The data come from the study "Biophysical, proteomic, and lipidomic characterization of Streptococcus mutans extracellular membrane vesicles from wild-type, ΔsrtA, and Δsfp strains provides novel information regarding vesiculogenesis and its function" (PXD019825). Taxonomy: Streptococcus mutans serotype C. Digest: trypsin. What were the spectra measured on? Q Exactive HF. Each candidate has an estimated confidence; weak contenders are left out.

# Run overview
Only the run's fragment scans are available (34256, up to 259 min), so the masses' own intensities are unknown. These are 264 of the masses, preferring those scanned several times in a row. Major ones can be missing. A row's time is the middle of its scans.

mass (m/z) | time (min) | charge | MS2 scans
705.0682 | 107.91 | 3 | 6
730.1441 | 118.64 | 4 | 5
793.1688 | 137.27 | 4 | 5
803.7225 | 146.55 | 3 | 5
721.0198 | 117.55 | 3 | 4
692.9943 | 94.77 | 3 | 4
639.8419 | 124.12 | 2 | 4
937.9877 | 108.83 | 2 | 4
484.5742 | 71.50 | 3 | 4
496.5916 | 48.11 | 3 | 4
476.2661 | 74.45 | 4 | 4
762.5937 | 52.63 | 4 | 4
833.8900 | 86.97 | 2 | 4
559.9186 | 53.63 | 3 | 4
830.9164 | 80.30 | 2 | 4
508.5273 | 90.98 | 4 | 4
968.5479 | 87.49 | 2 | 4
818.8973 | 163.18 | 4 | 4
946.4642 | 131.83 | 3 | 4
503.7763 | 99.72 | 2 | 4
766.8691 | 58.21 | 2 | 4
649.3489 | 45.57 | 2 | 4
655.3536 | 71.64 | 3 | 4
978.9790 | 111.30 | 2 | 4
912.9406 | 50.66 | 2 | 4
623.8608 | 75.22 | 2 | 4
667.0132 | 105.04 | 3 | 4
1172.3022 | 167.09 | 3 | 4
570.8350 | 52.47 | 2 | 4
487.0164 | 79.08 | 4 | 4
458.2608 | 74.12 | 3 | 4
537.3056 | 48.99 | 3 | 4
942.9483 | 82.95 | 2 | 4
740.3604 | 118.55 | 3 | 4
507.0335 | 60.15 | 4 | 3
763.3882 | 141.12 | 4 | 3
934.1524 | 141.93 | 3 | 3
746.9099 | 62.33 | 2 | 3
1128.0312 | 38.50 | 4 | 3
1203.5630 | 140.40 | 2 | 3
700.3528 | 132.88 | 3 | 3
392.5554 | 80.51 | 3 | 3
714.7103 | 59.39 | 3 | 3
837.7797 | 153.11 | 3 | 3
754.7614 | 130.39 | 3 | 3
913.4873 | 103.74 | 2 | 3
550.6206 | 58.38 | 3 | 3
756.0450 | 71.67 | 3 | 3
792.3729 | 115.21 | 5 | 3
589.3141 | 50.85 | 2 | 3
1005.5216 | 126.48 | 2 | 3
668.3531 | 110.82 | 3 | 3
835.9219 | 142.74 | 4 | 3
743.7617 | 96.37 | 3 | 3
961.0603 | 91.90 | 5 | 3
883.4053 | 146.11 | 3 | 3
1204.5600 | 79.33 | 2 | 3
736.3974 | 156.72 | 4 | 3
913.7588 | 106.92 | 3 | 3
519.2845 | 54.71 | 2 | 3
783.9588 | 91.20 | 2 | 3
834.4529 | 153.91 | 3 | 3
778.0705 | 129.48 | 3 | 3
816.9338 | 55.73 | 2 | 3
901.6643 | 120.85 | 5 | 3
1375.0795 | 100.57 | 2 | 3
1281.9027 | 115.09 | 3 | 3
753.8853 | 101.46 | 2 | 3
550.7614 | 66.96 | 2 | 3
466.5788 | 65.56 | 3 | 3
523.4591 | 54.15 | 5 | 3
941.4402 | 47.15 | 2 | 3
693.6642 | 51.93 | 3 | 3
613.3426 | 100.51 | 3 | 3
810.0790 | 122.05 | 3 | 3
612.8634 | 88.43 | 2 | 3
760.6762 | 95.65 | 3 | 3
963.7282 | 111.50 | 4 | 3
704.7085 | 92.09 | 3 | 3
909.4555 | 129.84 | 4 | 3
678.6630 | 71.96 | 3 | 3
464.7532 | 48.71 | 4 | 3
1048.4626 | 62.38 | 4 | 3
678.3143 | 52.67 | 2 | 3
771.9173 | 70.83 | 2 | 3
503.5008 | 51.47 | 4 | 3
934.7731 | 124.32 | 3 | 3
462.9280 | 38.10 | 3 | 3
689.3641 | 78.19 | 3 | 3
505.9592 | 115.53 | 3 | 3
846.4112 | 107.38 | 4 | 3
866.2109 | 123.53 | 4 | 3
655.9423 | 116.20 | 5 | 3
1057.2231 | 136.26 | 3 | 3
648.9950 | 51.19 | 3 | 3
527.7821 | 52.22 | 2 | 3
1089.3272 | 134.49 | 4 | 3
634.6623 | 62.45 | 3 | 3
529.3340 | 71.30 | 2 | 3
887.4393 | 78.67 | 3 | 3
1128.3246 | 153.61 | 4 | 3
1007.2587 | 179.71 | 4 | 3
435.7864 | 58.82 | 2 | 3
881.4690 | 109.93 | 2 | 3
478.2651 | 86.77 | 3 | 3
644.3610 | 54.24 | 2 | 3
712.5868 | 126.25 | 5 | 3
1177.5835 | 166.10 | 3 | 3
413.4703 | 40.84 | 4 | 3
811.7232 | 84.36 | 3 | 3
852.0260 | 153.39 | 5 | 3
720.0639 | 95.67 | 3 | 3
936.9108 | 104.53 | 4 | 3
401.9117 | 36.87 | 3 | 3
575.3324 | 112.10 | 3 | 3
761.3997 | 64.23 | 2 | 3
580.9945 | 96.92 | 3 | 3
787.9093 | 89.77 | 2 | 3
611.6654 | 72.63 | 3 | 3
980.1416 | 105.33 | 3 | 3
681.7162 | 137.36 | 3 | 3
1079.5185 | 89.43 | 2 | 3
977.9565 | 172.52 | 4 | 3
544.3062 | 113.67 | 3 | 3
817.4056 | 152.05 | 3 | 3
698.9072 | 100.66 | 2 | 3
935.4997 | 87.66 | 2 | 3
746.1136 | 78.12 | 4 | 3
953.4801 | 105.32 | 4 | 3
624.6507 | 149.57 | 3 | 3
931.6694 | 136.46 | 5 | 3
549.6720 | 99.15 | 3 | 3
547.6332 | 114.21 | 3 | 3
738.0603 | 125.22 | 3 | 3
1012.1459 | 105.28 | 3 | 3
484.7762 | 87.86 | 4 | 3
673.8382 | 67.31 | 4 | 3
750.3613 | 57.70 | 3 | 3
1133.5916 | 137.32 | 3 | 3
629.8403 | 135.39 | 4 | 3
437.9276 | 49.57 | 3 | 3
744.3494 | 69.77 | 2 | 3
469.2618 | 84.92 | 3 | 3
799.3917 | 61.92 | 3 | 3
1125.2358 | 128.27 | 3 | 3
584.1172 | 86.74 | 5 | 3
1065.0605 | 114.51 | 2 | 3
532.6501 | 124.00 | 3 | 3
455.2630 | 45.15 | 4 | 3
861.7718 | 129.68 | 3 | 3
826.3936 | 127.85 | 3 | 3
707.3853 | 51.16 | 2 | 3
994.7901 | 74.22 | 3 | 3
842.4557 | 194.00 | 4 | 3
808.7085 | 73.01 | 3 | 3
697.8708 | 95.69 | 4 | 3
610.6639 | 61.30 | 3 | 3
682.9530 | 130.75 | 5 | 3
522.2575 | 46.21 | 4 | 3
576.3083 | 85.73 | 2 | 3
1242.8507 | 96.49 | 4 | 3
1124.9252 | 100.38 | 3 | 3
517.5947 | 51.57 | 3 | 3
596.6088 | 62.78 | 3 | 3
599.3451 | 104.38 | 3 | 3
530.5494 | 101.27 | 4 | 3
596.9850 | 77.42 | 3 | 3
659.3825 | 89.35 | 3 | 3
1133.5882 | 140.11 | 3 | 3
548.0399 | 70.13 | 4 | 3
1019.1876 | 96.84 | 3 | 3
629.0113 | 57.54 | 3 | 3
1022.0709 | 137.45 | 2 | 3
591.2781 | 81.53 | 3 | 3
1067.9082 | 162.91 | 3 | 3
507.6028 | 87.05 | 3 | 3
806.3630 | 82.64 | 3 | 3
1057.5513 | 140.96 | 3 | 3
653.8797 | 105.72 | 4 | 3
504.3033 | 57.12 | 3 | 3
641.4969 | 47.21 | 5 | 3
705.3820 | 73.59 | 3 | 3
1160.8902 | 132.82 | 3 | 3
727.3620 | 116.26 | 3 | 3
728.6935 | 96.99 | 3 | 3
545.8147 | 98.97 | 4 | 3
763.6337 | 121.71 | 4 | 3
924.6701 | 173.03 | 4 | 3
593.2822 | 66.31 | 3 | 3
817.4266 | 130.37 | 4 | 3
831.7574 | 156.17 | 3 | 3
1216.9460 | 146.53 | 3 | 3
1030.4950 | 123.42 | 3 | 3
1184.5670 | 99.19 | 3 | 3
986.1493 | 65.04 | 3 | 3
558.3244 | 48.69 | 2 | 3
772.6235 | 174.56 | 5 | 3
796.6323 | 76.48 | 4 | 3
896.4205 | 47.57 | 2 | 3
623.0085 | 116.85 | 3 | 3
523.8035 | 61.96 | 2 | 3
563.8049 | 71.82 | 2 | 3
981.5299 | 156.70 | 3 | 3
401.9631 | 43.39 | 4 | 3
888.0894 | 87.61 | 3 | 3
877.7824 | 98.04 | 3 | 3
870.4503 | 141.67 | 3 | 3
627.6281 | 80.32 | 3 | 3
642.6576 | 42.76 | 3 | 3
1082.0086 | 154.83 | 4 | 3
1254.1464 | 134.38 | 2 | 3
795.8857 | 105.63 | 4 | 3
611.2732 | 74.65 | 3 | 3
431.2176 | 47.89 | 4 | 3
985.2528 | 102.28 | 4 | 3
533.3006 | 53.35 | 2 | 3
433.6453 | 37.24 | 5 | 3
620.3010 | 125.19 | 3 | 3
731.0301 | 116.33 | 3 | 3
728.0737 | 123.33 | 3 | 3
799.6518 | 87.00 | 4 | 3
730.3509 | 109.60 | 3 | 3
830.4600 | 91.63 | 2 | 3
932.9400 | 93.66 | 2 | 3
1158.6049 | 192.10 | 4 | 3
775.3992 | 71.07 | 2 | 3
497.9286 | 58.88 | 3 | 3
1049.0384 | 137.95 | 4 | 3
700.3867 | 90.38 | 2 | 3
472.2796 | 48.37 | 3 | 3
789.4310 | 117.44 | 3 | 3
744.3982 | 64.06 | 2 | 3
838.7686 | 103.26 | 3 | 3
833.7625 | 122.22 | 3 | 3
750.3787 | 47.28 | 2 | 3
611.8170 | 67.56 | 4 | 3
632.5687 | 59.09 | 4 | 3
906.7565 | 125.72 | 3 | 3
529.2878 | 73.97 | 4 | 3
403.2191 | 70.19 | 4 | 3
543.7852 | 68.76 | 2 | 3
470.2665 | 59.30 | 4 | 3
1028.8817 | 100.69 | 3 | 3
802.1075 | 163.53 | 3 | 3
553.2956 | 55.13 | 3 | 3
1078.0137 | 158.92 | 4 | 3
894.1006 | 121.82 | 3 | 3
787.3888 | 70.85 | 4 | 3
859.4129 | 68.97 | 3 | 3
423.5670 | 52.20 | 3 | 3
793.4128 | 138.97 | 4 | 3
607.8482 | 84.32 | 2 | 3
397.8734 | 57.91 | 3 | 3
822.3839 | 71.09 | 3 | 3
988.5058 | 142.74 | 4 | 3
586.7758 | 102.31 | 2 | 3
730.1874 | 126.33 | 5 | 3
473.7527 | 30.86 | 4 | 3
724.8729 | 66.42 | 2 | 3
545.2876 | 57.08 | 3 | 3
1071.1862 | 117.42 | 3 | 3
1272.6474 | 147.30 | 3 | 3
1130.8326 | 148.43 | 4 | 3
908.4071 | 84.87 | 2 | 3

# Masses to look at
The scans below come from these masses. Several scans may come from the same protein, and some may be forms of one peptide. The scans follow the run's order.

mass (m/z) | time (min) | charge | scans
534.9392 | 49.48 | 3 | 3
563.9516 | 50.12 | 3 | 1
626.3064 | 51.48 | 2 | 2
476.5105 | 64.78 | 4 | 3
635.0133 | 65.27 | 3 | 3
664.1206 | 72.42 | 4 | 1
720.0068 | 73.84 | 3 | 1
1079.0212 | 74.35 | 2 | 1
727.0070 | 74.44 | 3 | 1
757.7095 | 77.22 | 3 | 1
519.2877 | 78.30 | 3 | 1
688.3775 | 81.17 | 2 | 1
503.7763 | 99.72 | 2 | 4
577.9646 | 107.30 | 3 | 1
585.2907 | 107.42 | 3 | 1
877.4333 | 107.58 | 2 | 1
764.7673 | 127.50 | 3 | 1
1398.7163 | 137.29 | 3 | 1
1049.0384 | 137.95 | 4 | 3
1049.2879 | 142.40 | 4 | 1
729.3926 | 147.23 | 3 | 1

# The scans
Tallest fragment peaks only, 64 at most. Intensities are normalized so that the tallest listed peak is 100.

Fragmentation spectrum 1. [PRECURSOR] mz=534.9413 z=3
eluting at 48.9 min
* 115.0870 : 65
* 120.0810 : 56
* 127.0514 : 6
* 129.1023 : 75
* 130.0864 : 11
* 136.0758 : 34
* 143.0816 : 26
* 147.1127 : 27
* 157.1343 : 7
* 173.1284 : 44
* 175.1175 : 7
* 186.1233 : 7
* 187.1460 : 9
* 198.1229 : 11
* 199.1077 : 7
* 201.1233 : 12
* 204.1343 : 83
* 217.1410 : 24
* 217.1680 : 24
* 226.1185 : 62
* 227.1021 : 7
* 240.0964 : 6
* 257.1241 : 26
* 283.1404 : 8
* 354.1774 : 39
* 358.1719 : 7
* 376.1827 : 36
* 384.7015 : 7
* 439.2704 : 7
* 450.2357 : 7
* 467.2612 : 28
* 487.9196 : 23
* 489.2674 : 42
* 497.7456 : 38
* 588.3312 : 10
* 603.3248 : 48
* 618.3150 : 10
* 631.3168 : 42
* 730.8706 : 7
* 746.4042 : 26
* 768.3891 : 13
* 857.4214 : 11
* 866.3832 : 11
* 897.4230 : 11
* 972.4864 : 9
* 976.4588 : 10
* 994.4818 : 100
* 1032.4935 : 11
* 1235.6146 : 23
Candidate: AAPQGAIPEGTVIGDGK with a sodium ion in place of a proton (+21.982 Da) (unlocalised)
Conf.: fairly high, 90%
From: PTS system mannose-specific EIIAB component (IGS65_009095, A0AAX1K2V9)
Ions assigned: 994.48 = y10, 204.13 = y2, 129.10 = y1-H2O, 115.09 = a2, 226.12 = PQ internal, 173.13 = TV-CO internal, 489.27 = y5, 354.18 = APQG internal, 497.75 = y10++, 376.18 = y4, 467.26 = PQGAI internal, 147.11 = y1, 143.08 = b2, 257.12 = QGA internal, 746.40 = y8, 1235.61 = y13, 201.12 = TV internal, 897.42 = y9, 198.12 = PQ-CO internal, 130.09 = y1-NH3, 618.32 = y13++, 588.33 = y6, 283.14 = PQG internal, 730.87 = y15++, 358.17 = y4-H2O, 186.12 = y2-H2O

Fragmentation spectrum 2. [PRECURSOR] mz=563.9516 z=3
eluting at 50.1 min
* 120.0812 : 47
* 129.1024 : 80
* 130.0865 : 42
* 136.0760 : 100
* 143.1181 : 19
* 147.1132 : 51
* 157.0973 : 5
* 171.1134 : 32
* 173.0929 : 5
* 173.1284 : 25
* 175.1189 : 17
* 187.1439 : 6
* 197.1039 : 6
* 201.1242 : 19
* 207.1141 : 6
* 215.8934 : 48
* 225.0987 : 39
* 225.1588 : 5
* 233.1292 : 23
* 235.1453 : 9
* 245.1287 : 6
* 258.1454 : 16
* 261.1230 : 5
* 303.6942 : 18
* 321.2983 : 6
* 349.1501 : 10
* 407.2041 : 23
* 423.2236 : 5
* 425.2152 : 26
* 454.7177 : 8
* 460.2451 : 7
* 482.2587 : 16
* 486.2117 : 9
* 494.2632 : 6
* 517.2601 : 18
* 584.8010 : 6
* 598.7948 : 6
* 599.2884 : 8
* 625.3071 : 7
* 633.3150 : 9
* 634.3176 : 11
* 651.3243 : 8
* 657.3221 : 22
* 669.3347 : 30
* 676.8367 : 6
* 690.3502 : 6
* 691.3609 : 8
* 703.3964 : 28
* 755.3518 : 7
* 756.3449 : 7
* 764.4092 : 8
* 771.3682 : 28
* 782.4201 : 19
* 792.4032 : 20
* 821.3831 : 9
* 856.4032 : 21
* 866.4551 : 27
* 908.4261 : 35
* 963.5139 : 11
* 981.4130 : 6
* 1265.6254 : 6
Candidate: HSISPFIHNYAFEK
Conf.: high, 99%
From: Shikimate dehydrogenase (NADP(+)) (aroE, Q8DUW3)
Ions assigned: 136.08 = Imm-Y, 129.10 = y1-H2O, 147.11 = y1, 120.08 = Imm-F, 130.09 = y1-NH3, 225.10 = b2, 908.43 = y7, 669.33 = b6, 771.37 = y6, 425.22 = b4, 173.13 = SI-CO internal, 407.20 = b4-H2O, 657.32 = y5, 201.12 = SI internal, 782.42 = b7, 517.26 = b9++, 258.15 = y2-H2O, 634.32 = b11++, 349.15 = NYA internal, 633.32 = y10++, 486.21 = HNYA internal, 764.41 = b7-H2O, 651.32 = b6-H2O, 454.72 = y7++, 625.31 = b11-H2O++, 460.25 = b8++, 1265.63 = y10, 676.84 = y11++, 494.26 = y4, 197.10 = a2, 584.80 = y9++, 598.79 = b10++, 245.13 = PF internal, 423.22 = y3

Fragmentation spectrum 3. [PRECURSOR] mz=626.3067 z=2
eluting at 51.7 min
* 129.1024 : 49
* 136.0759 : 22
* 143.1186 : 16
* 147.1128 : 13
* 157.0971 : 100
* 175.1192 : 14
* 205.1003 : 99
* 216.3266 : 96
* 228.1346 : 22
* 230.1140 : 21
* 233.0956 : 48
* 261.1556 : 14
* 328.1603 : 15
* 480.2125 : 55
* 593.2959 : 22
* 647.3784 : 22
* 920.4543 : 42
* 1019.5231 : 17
Candidate: TMVNNVISMDK
Conf.: high, 99%
From: PTS system mannose-specific EIIAB component (IGS65_009095, A0AAX1K2V9)
Ions assigned: 205.10 = a2, 480.21 = y4, 129.10 = y1-H2O, 233.10 = b2, 920.45 = y8, 593.30 = y5, 1019.52 = y9, 328.16 = VNN internal, 147.11 = y1

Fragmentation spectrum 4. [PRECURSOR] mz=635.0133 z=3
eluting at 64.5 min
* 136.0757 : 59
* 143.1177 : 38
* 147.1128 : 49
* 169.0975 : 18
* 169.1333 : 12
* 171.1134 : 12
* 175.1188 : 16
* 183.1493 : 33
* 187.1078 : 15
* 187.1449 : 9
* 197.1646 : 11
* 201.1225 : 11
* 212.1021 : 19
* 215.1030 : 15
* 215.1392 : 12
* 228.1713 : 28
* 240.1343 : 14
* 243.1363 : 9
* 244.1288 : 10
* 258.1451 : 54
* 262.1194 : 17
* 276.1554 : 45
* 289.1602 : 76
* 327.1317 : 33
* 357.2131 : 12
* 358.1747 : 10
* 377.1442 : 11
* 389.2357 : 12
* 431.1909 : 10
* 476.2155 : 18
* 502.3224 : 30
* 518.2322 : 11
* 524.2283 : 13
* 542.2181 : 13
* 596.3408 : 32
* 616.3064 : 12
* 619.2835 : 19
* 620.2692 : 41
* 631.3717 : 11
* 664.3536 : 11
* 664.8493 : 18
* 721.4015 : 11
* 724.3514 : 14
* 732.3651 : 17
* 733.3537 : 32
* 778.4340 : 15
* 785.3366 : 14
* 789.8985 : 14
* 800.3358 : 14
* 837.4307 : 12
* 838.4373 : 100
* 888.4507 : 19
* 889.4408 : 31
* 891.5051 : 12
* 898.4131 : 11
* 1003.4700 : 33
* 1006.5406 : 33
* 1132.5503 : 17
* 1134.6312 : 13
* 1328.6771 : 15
Candidate: KVPNDSQKDLFELIEK
Conf.: high, 99%
From: PTS system mannose-specific EIIAB component (IGS65_009095, A0AAX1K2V9)
Ions assigned: 838.44 = y14++, 258.15 = y2-H2O, 147.11 = y1, 276.16 = y2, 327.13 = PND internal, 1006.54 = y8, 502.32 = y4, 228.17 = b2, 778.43 = y6, 789.90 = y13++, 542.22 = PNDSQ internal, 1134.63 = y9, 891.51 = y7, 357.21 = KDL internal, 389.24 = y3, 631.37 = y5

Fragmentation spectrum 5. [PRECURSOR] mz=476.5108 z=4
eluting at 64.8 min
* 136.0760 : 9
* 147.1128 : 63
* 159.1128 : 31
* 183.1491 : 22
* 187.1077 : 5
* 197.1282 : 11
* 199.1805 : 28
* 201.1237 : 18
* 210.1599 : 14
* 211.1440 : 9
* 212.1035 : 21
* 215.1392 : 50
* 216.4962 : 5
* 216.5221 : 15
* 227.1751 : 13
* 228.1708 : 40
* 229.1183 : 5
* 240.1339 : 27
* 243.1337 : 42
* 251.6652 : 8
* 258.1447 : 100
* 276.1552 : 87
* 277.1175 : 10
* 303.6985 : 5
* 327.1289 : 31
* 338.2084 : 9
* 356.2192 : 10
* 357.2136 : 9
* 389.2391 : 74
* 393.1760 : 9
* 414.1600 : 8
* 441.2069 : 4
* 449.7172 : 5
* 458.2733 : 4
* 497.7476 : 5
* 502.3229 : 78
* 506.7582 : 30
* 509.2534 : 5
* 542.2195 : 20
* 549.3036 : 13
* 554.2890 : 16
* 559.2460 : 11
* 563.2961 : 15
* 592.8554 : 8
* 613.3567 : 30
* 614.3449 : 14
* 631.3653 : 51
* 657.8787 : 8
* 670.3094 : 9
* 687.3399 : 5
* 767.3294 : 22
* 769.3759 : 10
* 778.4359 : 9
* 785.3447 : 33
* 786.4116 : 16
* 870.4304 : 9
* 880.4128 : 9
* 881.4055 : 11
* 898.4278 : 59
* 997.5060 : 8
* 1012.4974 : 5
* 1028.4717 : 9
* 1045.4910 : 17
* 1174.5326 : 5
The same neutral mass as scan 4, in a different charge state and at about the same time. Recurring here: scan 4's b2, y1, y2, y3, y4, y5 and y6.
Candidate: KVPNDSQKDLFELIEK
Conf.: high, 99%
From: PTS system mannose-specific EIIAB component (IGS65_009095, A0AAX1K2V9)
Ions assigned: 258.14 = y2-H2O, 276.16 = y2, 502.32 = y4, 389.24 = y3, 147.11 = y1, 631.37 = y5, 215.14 = EL-CO internal, 243.13 = EL internal, 228.17 = b2, 327.13 = PND internal, 613.36 = y5-H2O, 506.76 = b9++, 199.18 = LI-CO internal, 212.10 = PN internal, 542.22 = PNDSQ internal, 201.12 = DL-CO internal, 554.29 = b5, 563.30 = b10++, 210.16 = b2-H2O, 614.34 = y5-NH3, 227.18 = LI internal, 197.13 = VP internal, 277.12 = FE internal, 769.38 = b7, 356.22 = ELI internal, 211.14 = b2-NH3, 338.21 = ELI-H2O internal, 778.44 = y6, 357.21 = KDL internal, 414.16 = PNDS internal, 251.67 = y4++, 497.75 = b9-H2O++, 229.12 = DL internal, 1012.50 = b9

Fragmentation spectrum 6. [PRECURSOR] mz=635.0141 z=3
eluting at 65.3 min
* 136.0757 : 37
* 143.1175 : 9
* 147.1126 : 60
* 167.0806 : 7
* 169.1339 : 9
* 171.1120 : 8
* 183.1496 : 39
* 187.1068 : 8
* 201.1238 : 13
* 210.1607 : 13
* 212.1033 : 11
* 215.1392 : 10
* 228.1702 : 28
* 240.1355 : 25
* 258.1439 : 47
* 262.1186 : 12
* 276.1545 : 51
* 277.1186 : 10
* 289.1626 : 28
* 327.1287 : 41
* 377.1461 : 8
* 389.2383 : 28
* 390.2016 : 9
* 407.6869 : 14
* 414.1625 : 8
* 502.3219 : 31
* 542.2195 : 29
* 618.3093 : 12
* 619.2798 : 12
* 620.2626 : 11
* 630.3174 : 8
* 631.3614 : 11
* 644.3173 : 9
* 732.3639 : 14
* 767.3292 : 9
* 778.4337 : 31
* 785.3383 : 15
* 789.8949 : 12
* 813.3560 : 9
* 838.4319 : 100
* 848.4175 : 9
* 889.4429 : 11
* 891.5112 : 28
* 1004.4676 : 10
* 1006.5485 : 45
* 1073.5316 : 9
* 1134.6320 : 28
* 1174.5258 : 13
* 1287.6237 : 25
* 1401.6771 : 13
Same precursor as scan 4. Recurring here: scan 4's y4, y5, y6, y7, y8, y9, y13++ and y14++.
Candidate: KVPNDSQKDLFELIEK
Conf.: fairly high, 90%
From: PTS system mannose-specific EIIAB component (IGS65_009095, A0AAX1K2V9)
Ions assigned: 838.43 = y14++, 147.11 = y1, 276.15 = y2, 258.14 = y2-H2O, 1006.55 = y8, 327.13 = PND internal, 778.43 = y6, 502.32 = y4, 542.22 = PNDSQ internal, 389.24 = y3, 228.17 = b2, 891.51 = y7, 1134.63 = y9, 210.16 = b2-H2O, 1401.68 = b12, 789.89 = y13++, 631.36 = y5, 212.10 = PN internal, 277.12 = FE internal, 390.20 = LFE internal, 414.16 = PNDS internal

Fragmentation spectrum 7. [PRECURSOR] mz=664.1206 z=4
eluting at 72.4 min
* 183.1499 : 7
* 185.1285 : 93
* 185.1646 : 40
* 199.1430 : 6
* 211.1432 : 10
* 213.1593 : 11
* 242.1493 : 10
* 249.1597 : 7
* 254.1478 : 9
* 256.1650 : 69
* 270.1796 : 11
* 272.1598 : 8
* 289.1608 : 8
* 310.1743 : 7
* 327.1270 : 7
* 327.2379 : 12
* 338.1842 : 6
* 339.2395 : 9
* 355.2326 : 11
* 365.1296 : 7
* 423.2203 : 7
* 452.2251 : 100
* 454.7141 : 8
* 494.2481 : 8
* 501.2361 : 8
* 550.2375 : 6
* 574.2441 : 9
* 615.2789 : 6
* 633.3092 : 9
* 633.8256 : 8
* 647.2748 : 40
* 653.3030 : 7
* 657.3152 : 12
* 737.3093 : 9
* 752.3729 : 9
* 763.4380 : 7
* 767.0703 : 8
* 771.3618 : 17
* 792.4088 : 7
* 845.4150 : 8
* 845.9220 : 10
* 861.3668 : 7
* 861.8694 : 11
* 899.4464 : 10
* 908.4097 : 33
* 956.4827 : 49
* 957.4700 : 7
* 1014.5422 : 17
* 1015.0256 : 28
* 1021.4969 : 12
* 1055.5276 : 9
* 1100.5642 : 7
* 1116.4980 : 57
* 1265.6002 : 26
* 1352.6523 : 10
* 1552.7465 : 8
Compared with scan 2, this peptide measures about 963.62 Da heavier. Shared peaks include that scan's y3, y5, y6, y7, y7++, y10 and y10++.
Candidate: LAAVVATPIKHSISPFIHNYAFEK
Conf.: high, 99%
From: Shikimate dehydrogenase (NADP(+)) (aroE, Q8DUW3)
Ions assigned: 185.13 = b2, 256.17 = b3, 908.41 = y7, 1265.60 = y10, 771.36 = y6, 1014.54 = y17++, 1021.50 = y8, 657.32 = y5, 327.24 = a4, 270.18 = AVV internal, 355.23 = b4, 845.92 = y14++ iso1, 1352.65 = y11, 242.15 = AAV internal, 633.31 = y10++, 254.15 = VAT-H2O internal, 494.25 = y4, 272.16 = VAT internal, 1552.75 = y13, 845.42 = y14++, 454.71 = y7++, 767.07 = y20+++, 1100.56 = y19++, 423.22 = y3

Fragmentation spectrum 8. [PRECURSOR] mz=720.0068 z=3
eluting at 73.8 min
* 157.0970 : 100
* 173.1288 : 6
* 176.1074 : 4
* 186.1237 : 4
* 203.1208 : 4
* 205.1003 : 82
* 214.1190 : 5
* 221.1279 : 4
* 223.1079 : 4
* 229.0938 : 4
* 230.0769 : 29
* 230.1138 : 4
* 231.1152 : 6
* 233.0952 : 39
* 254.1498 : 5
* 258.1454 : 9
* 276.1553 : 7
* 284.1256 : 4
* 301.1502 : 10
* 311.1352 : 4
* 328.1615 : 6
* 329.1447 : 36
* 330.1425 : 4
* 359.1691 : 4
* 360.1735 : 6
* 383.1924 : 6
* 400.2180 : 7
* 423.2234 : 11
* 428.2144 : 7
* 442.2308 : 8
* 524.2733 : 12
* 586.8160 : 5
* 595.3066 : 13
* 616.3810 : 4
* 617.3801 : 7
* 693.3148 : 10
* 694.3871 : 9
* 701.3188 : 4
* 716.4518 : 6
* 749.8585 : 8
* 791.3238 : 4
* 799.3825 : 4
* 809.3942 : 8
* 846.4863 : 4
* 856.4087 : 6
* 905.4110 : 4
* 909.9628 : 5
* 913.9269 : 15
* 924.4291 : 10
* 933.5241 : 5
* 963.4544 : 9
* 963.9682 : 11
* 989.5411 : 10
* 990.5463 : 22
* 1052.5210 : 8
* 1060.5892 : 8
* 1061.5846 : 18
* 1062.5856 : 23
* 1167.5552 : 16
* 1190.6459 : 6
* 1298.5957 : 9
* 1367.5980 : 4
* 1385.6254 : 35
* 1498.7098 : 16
Candidate: TMVN[Deamidated]NVISMDKDDVATFEK
Conf.: fairly high, 90%
Alternative assignments: TMVNN[Deamidated]VISMDKDDVATFEK - very low, 10%
From: PTS system mannose-specific EIIAB component (IGS65_009095, A0AAX1K2V9)
Ions assigned (first sequence): 205.10 = a2, 233.10 = b2, 329.14 = VN[Deamidated]N internal, 1385.63 = y12, 230.08 = N[Deamidated]N internal, 1498.71 = y13, 1167.56 = y10, 913.93 = y16++, 595.31 = y5, 524.27 = y4, 423.22 = y3, 924.43 = y8, 693.31 = y12++, 258.15 = y2-H2O, 1298.60 = y11, 963.45 = y17++, 694.39 = y6, 749.86 = y13++, 442.23 = N[Deamidated]NVI internal, 809.39 = y7, 1052.52 = y9, 428.21 = VN[Deamidated]NV internal, 276.16 = y2, 856.41 = y15++, 231.12 = MV internal, 214.12 = NV internal, 799.38 = y14++, 203.12 = MV-CO internal, 186.12 = NV-CO internal, 1367.60 = y12-H2O, 905.41 = y16-NH3++

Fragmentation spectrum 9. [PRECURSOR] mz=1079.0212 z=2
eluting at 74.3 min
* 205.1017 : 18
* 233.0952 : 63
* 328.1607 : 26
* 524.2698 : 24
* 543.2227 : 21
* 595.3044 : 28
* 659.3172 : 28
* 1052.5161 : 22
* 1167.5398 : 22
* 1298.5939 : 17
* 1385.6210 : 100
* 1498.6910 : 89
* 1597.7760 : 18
Against scan 8, this peptide measures about 0.97 Da lighter. Shared peaks include that scan's b2, y4, y5, y9, y10, y11, y12 and y13.
Candidate: TMVNNVISMDKDDVATFEK
Conf.: fairly high, 90%
From: PTS system mannose-specific EIIAB component (IGS65_009095, A0AAX1K2V9)
Ions assigned: 1385.62 = y12, 1498.69 = y13, 233.10 = b2, 659.32 = b6, 595.30 = y5, 328.16 = VNN internal, 524.27 = y4, 1167.54 = y10, 1052.52 = y9, 543.22 = b5-NH3, 205.10 = a2, 1597.78 = y14, 1298.59 = y11

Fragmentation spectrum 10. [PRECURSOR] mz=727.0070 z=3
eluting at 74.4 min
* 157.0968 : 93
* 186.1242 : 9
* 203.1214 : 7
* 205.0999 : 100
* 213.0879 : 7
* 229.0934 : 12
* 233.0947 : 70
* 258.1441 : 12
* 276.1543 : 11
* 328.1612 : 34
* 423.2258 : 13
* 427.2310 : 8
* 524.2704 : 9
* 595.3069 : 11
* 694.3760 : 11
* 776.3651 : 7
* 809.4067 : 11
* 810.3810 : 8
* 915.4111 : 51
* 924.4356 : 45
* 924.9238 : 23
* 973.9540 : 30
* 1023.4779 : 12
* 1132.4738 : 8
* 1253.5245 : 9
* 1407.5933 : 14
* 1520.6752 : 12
Against scan 9, this peptide measures about 21.97 Da heavier. Shared peaks include scan 9's b2, y4 and y5. Shifted by that mass: that scan's y12 to 1407.59, y13 to 1520.68.
Candidate: TMVNNVISMDKDDVATFEK, carrying a sodium ion in place of a proton (+21.982 Da) at an undetermined site
Conf.: fairly high, 90%
From: PTS system mannose-specific EIIAB component (IGS65_009095, A0AAX1K2V9)
Ions assigned: 205.10 = a2, 233.09 = b2, 915.41 = y16-H2O++, 924.44 = y8, 328.16 = VNN internal, 973.95 = y17++, 1407.59 = y12, 423.23 = y3, 1520.68 = y13, 229.09 = NN internal, 258.14 = y2-H2O, 595.31 = y5, 276.15 = y2, 809.41 = y7, 694.38 = y6, 524.27 = y4, 810.38 = y14++, 427.23 = VNNV internal

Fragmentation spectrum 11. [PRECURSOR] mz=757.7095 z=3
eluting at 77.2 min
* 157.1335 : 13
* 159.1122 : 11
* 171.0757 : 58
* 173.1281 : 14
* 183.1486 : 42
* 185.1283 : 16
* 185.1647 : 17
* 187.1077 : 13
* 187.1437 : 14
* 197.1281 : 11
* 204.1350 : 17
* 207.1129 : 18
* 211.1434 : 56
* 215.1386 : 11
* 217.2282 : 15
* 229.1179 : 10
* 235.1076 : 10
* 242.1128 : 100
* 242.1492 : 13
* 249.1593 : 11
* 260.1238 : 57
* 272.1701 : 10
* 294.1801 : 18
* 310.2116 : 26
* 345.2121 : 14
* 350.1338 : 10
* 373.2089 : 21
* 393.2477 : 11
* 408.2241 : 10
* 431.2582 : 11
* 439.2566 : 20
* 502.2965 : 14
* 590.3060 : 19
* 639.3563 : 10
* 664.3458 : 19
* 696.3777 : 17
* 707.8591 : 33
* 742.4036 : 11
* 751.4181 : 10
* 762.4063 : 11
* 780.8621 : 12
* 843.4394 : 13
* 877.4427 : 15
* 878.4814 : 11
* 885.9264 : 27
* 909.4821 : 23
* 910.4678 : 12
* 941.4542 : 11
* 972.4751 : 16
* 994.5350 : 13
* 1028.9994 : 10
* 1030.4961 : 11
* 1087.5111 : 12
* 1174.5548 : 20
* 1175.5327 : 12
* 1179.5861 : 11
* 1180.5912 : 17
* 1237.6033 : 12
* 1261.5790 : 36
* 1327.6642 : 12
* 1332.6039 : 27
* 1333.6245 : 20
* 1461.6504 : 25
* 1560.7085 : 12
Candidate: STALQPLVEASSDEFGHANIGK
Conf.: high, 99%
From: Phosphate-binding protein (IGS65_002585, A0AAX1K3K2)
Ions assigned: 242.11 = b3-H2O, 171.08 = b2-H2O, 260.12 = b3, 211.14 = PL internal, 183.15 = PL-CO internal, 1261.58 = y12, 1332.60 = y13, 885.93 = y17++, 310.21 = PLV internal, 1461.65 = y14, 373.21 = b4, 1174.55 = y11, 439.26 = PLVE internal, 204.14 = y2, 696.38 = y7, 185.13 = AL internal, 972.48 = y9, 502.30 = y5, 345.21 = a4, 843.44 = y8, 242.15 = LQ internal, 157.13 = AL-CO internal, 187.11 = y2-NH3, 1087.51 = y10, 1560.71 = y15, 780.86 = y15++, 159.11 = y3++, 941.45 = y18-NH3++, 431.26 = y4, 229.12 = VE internal, 639.36 = y6

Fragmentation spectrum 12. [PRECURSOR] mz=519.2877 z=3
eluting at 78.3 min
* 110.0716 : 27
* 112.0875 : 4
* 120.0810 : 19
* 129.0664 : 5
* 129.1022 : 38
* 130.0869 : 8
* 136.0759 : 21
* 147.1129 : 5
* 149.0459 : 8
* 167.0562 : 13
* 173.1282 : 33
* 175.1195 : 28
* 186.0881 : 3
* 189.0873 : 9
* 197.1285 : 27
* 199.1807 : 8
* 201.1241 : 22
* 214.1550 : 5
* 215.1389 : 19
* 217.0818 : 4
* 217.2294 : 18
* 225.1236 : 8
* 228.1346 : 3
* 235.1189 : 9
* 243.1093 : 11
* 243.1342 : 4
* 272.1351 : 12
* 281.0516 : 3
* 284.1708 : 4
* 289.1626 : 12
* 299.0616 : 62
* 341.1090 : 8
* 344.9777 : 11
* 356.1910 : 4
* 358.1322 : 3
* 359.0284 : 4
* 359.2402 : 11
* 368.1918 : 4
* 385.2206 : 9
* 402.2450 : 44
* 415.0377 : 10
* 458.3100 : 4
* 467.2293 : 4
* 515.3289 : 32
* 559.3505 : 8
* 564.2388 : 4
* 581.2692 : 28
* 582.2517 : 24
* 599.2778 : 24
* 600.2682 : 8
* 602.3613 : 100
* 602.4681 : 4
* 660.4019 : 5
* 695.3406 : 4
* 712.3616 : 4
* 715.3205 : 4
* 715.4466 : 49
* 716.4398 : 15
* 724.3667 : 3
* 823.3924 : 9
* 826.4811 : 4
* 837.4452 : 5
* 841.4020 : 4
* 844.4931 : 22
Candidate: QLGGQDLEISIINR
Conf.: high, 99%
From: Phosphate-binding protein (IGS65_002585, A0AAX1K3K2)
Ions assigned: 602.36 = y5, 715.45 = y6, 402.25 = y3, 173.13 = IS-CO internal, 515.33 = y4, 581.27 = b6-H2O, 175.12 = y1, 582.25 = b6-NH3, 599.28 = b6, 844.49 = y7, 201.12 = IS internal, 215.14 = LE-CO internal, 289.16 = y2, 272.14 = y2-NH3, 243.11 = GGQ internal, 823.39 = b8-H2O, 385.22 = y3-NH3, 225.12 = b2-NH3, 214.16 = a2, 712.36 = b7, 356.19 = b4, 695.34 = b7-NH3, 467.23 = b5-NH3, 841.40 = b8, 826.48 = y7-H2O, 243.13 = LE internal, 112.09 = Imm-R-NH3, 186.09 = GQ internal, 358.13 = GGQD internal, 228.13 = IN internal

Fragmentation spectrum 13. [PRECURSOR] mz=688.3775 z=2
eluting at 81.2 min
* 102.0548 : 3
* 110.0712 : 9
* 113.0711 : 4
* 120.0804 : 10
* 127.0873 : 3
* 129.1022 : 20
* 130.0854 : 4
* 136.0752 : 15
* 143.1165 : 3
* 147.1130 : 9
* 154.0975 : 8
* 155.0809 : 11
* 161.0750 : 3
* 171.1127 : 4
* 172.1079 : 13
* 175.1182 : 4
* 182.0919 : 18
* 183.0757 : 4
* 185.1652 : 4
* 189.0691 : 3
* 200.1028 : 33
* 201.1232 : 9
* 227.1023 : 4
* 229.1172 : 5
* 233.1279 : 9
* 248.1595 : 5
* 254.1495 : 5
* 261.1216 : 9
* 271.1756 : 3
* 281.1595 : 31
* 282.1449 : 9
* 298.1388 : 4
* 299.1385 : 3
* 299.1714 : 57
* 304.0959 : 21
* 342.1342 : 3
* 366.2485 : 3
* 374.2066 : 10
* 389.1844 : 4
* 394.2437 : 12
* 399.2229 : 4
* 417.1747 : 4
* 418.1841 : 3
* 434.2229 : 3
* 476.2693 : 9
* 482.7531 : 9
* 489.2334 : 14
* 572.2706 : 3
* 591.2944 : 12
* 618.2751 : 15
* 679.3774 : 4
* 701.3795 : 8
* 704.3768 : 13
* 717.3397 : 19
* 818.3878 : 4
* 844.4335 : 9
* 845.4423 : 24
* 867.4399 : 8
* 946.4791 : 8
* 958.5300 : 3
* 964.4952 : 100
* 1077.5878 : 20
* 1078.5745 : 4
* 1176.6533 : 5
Candidate: QAVIPYLDEVTK
Conf.: high, 99%
From: Shikimate dehydrogenase (NADP(+)) (aroE, Q8DUW3)
Ions assigned: 964.50 = y8, 299.17 = b3, 200.10 = b2, 281.16 = b3-H2O, 129.10 = y1-H2O, 1077.59 = y9, 717.34 = PYLDEV internal, 182.09 = b2-H2O, 136.08 = Imm-Y, 618.28 = PYLDE internal, 489.23 = PYLD internal, 172.11 = a2, 704.38 = y6, 591.29 = y5, 394.24 = b4-H2O, 374.21 = IPY internal, 261.12 = PY internal, 233.13 = PY-CO internal, 482.75 = y8++, 147.11 = y1, 282.14 = b3-NH3, 476.27 = y4, 201.12 = VT internal, 946.48 = y8-H2O, 867.44 = y7, 229.12 = LD internal, 248.16 = y2, 1176.65 = y10, 679.38 = precursor-H2O++, 183.08 = b2-NH3, 130.09 = y1-NH3, 171.11 = AV internal, 102.05 = Imm-E, 143.12 = AV-CO internal, 271.18 = a3, 434.22 = y7++

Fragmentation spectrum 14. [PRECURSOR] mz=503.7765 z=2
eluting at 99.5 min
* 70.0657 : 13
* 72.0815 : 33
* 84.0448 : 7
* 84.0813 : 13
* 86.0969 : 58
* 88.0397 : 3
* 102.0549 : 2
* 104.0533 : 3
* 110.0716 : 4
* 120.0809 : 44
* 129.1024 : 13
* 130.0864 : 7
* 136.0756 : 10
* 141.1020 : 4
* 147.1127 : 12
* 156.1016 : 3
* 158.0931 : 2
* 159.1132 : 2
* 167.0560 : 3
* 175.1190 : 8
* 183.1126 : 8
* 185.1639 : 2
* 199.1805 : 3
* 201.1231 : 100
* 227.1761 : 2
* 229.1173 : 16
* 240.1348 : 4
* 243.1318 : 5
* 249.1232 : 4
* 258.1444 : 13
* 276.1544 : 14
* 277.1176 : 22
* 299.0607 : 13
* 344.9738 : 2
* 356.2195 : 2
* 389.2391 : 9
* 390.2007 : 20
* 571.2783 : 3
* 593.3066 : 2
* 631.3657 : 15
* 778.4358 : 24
Against scan 5, the neutral mass is about 896.48 Da lighter. The peaks in common include that scan's y1, y2, y3, y5 and y6.
Candidate: DLFELIEK
Conf.: high, 99%
From: PTS system mannose-specific EIIAB component (IGS65_009095, A0AAX1K2V9)
Ions assigned: 201.12 = a2, 86.10 = Imm-L/I, 120.08 = Imm-F, 778.44 = y6, 277.12 = FE internal, 390.20 = LFE internal, 229.12 = b2, 631.37 = y5, 276.15 = y2, 258.14 = y2-H2O, 84.08 = Imm-K-NH3, 129.10 = y1-H2O, 147.11 = y1, 389.24 = y3, 84.04 = Imm-E-H2O, 130.09 = y1-NH3, 243.13 = EL internal, 249.12 = FE-CO internal, 88.04 = a1, 199.18 = LI-CO internal, 102.05 = Imm-E, 356.22 = ELI internal, 227.18 = LI internal

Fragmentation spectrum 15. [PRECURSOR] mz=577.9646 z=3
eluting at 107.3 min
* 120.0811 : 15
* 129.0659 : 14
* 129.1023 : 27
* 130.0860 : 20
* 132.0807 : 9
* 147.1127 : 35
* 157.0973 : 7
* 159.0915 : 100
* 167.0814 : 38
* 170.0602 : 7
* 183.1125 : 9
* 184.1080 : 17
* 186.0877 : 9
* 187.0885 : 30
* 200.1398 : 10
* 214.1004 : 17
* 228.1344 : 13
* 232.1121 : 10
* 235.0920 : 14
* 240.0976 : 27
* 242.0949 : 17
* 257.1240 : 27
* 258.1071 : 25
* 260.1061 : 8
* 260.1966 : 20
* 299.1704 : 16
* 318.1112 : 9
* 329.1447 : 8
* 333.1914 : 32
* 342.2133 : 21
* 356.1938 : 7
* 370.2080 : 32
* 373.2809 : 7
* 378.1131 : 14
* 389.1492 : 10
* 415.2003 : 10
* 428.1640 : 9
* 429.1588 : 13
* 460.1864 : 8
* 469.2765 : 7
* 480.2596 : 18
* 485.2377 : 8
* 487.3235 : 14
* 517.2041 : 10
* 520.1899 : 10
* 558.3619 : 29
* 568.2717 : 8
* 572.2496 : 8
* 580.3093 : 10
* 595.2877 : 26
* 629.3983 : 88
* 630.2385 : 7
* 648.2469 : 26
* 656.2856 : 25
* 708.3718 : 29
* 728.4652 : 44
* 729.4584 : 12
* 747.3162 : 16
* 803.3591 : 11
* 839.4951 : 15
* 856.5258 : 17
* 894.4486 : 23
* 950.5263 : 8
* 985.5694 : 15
Candidate: MMDAAAGVEQVAANIIK
Conf.: high, 99%
From: PTS system mannose-specific EIIAB component (IGS65_009095, A0AAX1K2V9)
Ions assigned: 629.40 = y6, 728.47 = y7, 147.11 = y1, 370.21 = QVAA internal, 558.36 = y5, 129.10 = y1-H2O, 257.12 = AAN internal, 648.25 = b7, 258.11 = DAA internal, 260.20 = y2, 130.09 = y1-NH3, 856.53 = y8, 747.32 = b8, 299.17 = QVA internal, 985.57 = y9, 839.50 = y8-NH3, 235.09 = a2, 487.32 = y4, 378.11 = b3, 228.13 = AGV internal, 520.19 = b5, 389.15 = MDAA internal, 318.11 = MDA internal, 329.14 = DAAA internal, 373.28 = y3, 356.19 = VAAN internal, 630.24 = b7-H2O

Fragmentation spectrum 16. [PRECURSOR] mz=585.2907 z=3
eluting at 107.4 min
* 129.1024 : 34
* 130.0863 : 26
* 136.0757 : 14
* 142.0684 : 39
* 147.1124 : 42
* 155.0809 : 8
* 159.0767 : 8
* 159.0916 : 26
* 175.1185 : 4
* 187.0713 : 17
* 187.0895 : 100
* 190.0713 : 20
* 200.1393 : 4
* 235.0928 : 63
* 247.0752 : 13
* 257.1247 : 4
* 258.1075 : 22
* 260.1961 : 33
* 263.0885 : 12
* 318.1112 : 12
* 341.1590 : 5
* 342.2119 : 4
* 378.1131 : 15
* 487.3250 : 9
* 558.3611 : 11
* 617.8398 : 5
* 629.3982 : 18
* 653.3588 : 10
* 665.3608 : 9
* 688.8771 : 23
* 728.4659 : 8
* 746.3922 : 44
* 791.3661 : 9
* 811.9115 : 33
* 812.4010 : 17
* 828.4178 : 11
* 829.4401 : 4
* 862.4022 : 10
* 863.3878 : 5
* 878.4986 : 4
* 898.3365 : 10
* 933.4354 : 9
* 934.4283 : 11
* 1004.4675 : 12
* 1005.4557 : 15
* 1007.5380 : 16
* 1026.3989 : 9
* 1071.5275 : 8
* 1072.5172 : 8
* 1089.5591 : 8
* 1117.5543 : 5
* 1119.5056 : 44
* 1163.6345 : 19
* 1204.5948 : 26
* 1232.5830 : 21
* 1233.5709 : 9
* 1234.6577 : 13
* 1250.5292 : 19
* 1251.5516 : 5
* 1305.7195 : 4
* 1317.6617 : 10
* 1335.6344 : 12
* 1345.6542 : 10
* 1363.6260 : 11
Compared with scan 15, this peptide measures about 21.98 Da heavier. Shared peaks include that scan's b3, y1, y2, y4, y5, y6 and y7. Shifted by that mass: that scan's y9 to 1007.54.
Candidate: MMDAAAGVEQVAANIIK and a sodium ion in place of a proton (+21.982 Da), position not fixed by the fragments
Conf.: fairly high, 90%
From: PTS system mannose-specific EIIAB component (IGS65_009095, A0AAX1K2V9)
Ions assigned: 235.09 = a2, 746.39 = y15++, 147.11 = y1, 129.10 = y1-H2O, 811.91 = y16++, 260.20 = y2, 130.09 = y1-NH3, 688.88 = y14++, 258.11 = DAA internal, 1163.63 = y11, 1250.53 = b13-NH3, 629.40 = y6, 187.07 = DA internal, 1007.54 = y9, 378.11 = b3, 1234.66 = y12, 247.08 = MD internal, 318.11 = MDA internal, 263.09 = b2, 558.36 = y5, 653.36 = y13++, 898.34 = b9, 487.33 = y4, 1026.40 = b10, 159.08 = DA-CO internal, 728.47 = y7, 617.84 = y12++, 257.12 = AAN internal, 1305.72 = y13

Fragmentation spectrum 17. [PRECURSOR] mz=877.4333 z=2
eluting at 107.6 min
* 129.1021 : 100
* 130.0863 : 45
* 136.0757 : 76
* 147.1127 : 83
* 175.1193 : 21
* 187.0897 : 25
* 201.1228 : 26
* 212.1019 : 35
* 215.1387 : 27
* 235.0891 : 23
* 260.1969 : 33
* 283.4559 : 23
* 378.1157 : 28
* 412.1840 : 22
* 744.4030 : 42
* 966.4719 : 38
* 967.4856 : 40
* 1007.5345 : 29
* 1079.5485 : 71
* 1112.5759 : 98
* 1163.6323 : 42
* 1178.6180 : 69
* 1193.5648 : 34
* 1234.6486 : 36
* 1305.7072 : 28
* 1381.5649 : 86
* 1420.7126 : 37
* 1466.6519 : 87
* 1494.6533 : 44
Candidate: MMDAAAGVEQVAANIIK with a sodium ion in place of a proton (+21.982 Da) (unlocalised)
Conf.: low, 40%
From: PTS system mannose-specific EIIAB component (IGS65_009095, A0AAX1K2V9), if the peptide is right
Ions assigned: 129.10 = y1-H2O, 1381.56 = b14, 147.11 = y1, 130.09 = y1-NH3, 1494.65 = b15, 1163.63 = y11, 1234.65 = y12, 260.20 = y2, 1007.53 = y9, 1305.71 = y13, 378.12 = b3, 235.09 = a2

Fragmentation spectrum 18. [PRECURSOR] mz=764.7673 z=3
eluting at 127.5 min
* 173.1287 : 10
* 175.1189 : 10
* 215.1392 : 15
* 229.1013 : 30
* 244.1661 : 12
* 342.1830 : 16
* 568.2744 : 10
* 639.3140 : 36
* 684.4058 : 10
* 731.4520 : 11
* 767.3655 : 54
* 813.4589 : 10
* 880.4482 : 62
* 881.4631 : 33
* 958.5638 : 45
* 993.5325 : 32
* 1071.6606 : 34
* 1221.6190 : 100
Candidate: KFAIITGLNLPMLIQAYTER
Conf.: fairly high, 90%
From: PTS system mannose-specific EIIAB component (IGS65_009095, A0AAX1K2V9)
Ions assigned: 1221.62 = y10, 880.45 = y7, 767.37 = y6, 958.56 = b9, 639.31 = y5, 1071.66 = b10, 993.53 = y8, 229.10 = PM internal, 342.18 = LPM internal, 215.14 = IT internal, 731.45 = b7, 568.27 = y4, 175.12 = y1

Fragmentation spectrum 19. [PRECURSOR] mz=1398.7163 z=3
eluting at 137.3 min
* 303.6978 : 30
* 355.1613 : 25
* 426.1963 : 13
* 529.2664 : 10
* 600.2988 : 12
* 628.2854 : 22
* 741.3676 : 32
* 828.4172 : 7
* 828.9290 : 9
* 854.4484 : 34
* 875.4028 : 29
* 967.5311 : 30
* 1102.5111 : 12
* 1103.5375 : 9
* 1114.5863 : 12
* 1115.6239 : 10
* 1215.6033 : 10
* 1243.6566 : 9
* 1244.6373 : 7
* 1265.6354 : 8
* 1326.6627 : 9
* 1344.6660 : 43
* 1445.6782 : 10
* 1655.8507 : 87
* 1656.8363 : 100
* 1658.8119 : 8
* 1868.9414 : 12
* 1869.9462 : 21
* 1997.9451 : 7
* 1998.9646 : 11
Candidate: FGNTHALILFETPQEALEAIEGGVPITELNIGSMAHSTGK at M+1
Conf.: fairly high, 90%
From: PTS system mannose-specific EIIAB component (IGS65_009095, A0AAX1K2V9)
Ions assigned: 1655.85 = y16, 1344.67 = y13, 854.45 = b8, 741.37 = b7, 967.53 = b9, 875.40 = y9, 355.16 = PQE internal, 628.29 = b6, 1869.95 = y19 iso1, 426.20 = PQEA internal, 1868.94 = y19, 1114.59 = b10, 600.30 = y6, 1102.51 = y11, 1998.96 = y20 iso1, 1215.60 = y12, 529.27 = y5, 1445.68 = y14, 1326.66 = b12-H2O, 1243.66 = b11, 1997.95 = y20, 828.42 = y16++

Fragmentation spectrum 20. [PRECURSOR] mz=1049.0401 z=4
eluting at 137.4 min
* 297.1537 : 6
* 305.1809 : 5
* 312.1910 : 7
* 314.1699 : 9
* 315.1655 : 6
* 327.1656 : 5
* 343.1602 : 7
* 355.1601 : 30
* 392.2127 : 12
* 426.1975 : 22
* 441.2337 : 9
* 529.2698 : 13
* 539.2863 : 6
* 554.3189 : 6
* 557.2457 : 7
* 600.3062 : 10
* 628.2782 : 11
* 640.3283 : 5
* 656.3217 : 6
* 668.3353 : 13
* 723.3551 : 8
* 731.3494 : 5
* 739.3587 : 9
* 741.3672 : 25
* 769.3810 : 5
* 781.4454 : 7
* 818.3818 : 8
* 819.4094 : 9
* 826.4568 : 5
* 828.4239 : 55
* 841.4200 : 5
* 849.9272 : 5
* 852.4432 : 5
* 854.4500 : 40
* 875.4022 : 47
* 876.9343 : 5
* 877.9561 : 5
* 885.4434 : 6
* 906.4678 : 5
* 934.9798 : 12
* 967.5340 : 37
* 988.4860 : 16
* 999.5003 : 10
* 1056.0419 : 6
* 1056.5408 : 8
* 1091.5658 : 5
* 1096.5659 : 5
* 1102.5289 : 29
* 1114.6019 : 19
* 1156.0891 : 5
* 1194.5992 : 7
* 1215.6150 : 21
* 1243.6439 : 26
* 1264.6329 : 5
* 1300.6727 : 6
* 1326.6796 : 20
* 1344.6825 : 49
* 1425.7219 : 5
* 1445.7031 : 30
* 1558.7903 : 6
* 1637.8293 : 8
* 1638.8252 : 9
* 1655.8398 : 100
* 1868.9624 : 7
Candidate: FGNTHALILFETPQEALEAIEGGVPITELNIGSMAHSTGK
Conf.: high, 99%
From: PTS system mannose-specific EIIAB component (IGS65_009095, A0AAX1K2V9)
Ions assigned: 1655.84 = y16, 828.42 = y16++, 1344.68 = b12, 875.40 = y9, 854.45 = b8, 967.53 = b9, 1445.70 = y14, 355.16 = PQE internal, 1102.53 = y11, 1243.64 = b11, 741.37 = b7, 426.20 = PQEA internal, 1215.62 = y12, 1326.68 = b12-H2O, 1114.60 = b10, 988.49 = y10, 529.27 = y5, 934.98 = y19++, 392.21 = y4, 628.28 = b6, 600.31 = y6, 999.50 = y20++, 1638.83 = y16-NH3, 314.17 = EAL internal, 441.23 = PITE internal, 818.38 = y8, 1056.54 = y21++ iso1, 723.36 = y14++, 1637.83 = y16-H2O, 312.19 = PIT internal, 343.16 = EGGV internal, 557.25 = b5, 1868.96 = y19, 885.44 = b16++, 554.32 = PITEL internal, 1558.79 = y15, 1056.04 = y21++, 731.35 = y7, 849.93 = b15++, 826.46 = a8, 906.47 = y18++, 305.18 = y3, 327.17 = TPQ internal, 841.42 = b15-NH3++, 877.96 = y17++, 1091.57 = y22++, 1156.09 = y23++, 876.93 = b16-NH3++

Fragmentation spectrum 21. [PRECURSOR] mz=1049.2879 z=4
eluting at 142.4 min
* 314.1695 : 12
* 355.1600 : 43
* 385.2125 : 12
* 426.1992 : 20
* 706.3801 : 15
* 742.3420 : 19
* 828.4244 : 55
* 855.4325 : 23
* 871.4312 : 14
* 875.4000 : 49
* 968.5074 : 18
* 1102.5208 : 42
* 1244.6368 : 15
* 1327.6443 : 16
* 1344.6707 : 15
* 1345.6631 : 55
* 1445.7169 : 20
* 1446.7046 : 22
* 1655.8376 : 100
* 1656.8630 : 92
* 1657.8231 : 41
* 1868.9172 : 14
Relative to scan 20, this peptide measures about 0.99 Da heavier. The peaks in common include scan 20's y9, y11, y14, y16 and y16++. Shifted by that mass: that scan's b7 to 742.34, b8 to 855.43, b9 to 968.51, b11 to 1244.64, b12 to 1345.66.
Candidate: FGN[Deamidated]THALILFETPQEALEAIEGGVPITELNIGSMAHSTGK
Conf.: medium, 80%
From: PTS system mannose-specific EIIAB component (IGS65_009095, A0AAX1K2V9), if the peptide is right
Ions assigned: 1655.84 = y16, 1345.66 = b12, 828.42 = y16++, 875.40 = y9, 355.16 = PQE internal, 1102.52 = y11, 855.43 = b8, 1445.72 = y14, 426.20 = PQEA internal, 742.34 = b7, 968.51 = b9, 1327.64 = b12-H2O, 1244.64 = b11, 1344.67 = y13, 1868.92 = y19, 314.17 = EAL internal

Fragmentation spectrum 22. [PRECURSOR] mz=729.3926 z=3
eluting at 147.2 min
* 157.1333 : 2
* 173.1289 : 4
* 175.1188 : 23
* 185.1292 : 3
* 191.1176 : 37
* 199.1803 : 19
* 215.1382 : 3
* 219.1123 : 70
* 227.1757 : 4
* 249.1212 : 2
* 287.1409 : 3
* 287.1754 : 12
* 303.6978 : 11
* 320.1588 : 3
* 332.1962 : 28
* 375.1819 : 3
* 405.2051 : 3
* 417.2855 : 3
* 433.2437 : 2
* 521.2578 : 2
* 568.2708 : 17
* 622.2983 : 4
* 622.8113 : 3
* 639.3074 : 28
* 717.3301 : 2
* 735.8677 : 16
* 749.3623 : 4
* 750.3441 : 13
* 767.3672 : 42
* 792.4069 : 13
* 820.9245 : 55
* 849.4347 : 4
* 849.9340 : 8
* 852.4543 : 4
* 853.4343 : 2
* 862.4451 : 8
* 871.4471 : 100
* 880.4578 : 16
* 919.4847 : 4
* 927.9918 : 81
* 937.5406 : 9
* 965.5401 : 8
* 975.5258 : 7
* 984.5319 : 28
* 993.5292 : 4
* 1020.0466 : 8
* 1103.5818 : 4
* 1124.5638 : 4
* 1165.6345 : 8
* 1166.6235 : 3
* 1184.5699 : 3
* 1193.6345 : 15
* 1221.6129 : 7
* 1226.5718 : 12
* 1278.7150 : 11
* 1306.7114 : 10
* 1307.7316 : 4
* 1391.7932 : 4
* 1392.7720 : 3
Candidate: unknown

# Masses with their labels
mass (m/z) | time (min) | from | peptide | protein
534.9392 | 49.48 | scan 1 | AAPQGAIPEGTVIGDGK, carrying a sodium ion in place of a proton (+21.982 Da) at an undetermined site | PTS system mannose-specific EIIAB component (A0AAX1K2V9)
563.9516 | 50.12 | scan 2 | HSISPFIHNYAFEK | aroE
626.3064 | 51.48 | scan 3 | TMVNNVISMDK | PTS system mannose-specific EIIAB component (A0AAX1K2V9)
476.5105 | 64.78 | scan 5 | KVPNDSQKDLFELIEK | PTS system mannose-specific EIIAB component (A0AAX1K2V9)
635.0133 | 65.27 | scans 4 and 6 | KVPNDSQKDLFELIEK | PTS system mannose-specific EIIAB component (A0AAX1K2V9)
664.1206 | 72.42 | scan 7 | LAAVVATPIKHSISPFIHNYAFEK | aroE
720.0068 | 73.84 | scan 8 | TMVN[Deamidated]NVISMDKDDVATFEK (site uncertain) | PTS system mannose-specific EIIAB component (A0AAX1K2V9)
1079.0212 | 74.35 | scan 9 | TMVNNVISMDKDDVATFEK | PTS system mannose-specific EIIAB component (A0AAX1K2V9)
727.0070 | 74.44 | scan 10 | TMVNNVISMDKDDVATFEK and a sodium ion in place of a proton (+21.982 Da), position not fixed by the fragments | PTS system mannose-specific EIIAB component (A0AAX1K2V9)
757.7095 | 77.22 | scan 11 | STALQPLVEASSDEFGHANIGK | Phosphate-binding protein (A0AAX1K3K2)
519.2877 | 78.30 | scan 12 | QLGGQDLEISIINR | Phosphate-binding protein (A0AAX1K3K2)
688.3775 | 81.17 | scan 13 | QAVIPYLDEVTK | aroE
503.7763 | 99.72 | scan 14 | DLFELIEK | PTS system mannose-specific EIIAB component (A0AAX1K2V9)
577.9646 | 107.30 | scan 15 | MMDAAAGVEQVAANIIK | PTS system mannose-specific EIIAB component (A0AAX1K2V9)
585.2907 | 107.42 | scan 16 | MMDAAAGVEQVAANIIK with a sodium ion in place of a proton (+21.982 Da) (unlocalised) | PTS system mannose-specific EIIAB component (A0AAX1K2V9)
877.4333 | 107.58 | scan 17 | MMDAAAGVEQVAANIIK + a sodium ion in place of a proton (+21.982 Da) (site open) (only a guess) | PTS system mannose-specific EIIAB component (A0AAX1K2V9), if the peptide is right
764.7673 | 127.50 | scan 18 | KFAIITGLNLPMLIQAYTER | PTS system mannose-specific EIIAB component (A0AAX1K2V9)
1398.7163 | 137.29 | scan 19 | FGNTHALILFETPQEALEAIEGGVPITELNIGSMAHSTGK at M+1 | PTS system mannose-specific EIIAB component (A0AAX1K2V9)
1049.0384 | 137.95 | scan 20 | FGNTHALILFETPQEALEAIEGGVPITELNIGSMAHSTGK | PTS system mannose-specific EIIAB component (A0AAX1K2V9)
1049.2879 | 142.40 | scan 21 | FGN[Deamidated]THALILFETPQEALEAIEGGVPITELNIGSMAHSTGK (uncertain) | PTS system mannose-specific EIIAB component (A0AAX1K2V9), if the peptide is right
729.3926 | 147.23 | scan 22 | unassigned | -

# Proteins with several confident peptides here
- Scans 1, 3, 4, 5, 6, 8, 9, 10, 14, 15, 16, 18, 19 and 20: 8 peptides of PTS system mannose-specific EIIAB component (IGS65_009095, A0AAX1K2V9). These scans cover residues 88-124, 151-167, 241-299 and 311-326 of its 330 residues. Scans 17 and 21 may belong here too.
- Scans 2, 7 and 13: 3 peptides of Shikimate dehydrogenase (NADP(+)) (aroE, Q8DUW3). These scans cover residues 9-32 and 72-83 of its 289 residues.
- Scans 11 and 12: 2 peptides of Phosphate-binding protein (IGS65_002585, A0AAX1K3K2). These scans cover residues 37-58 and 140-153 of its 287 residues.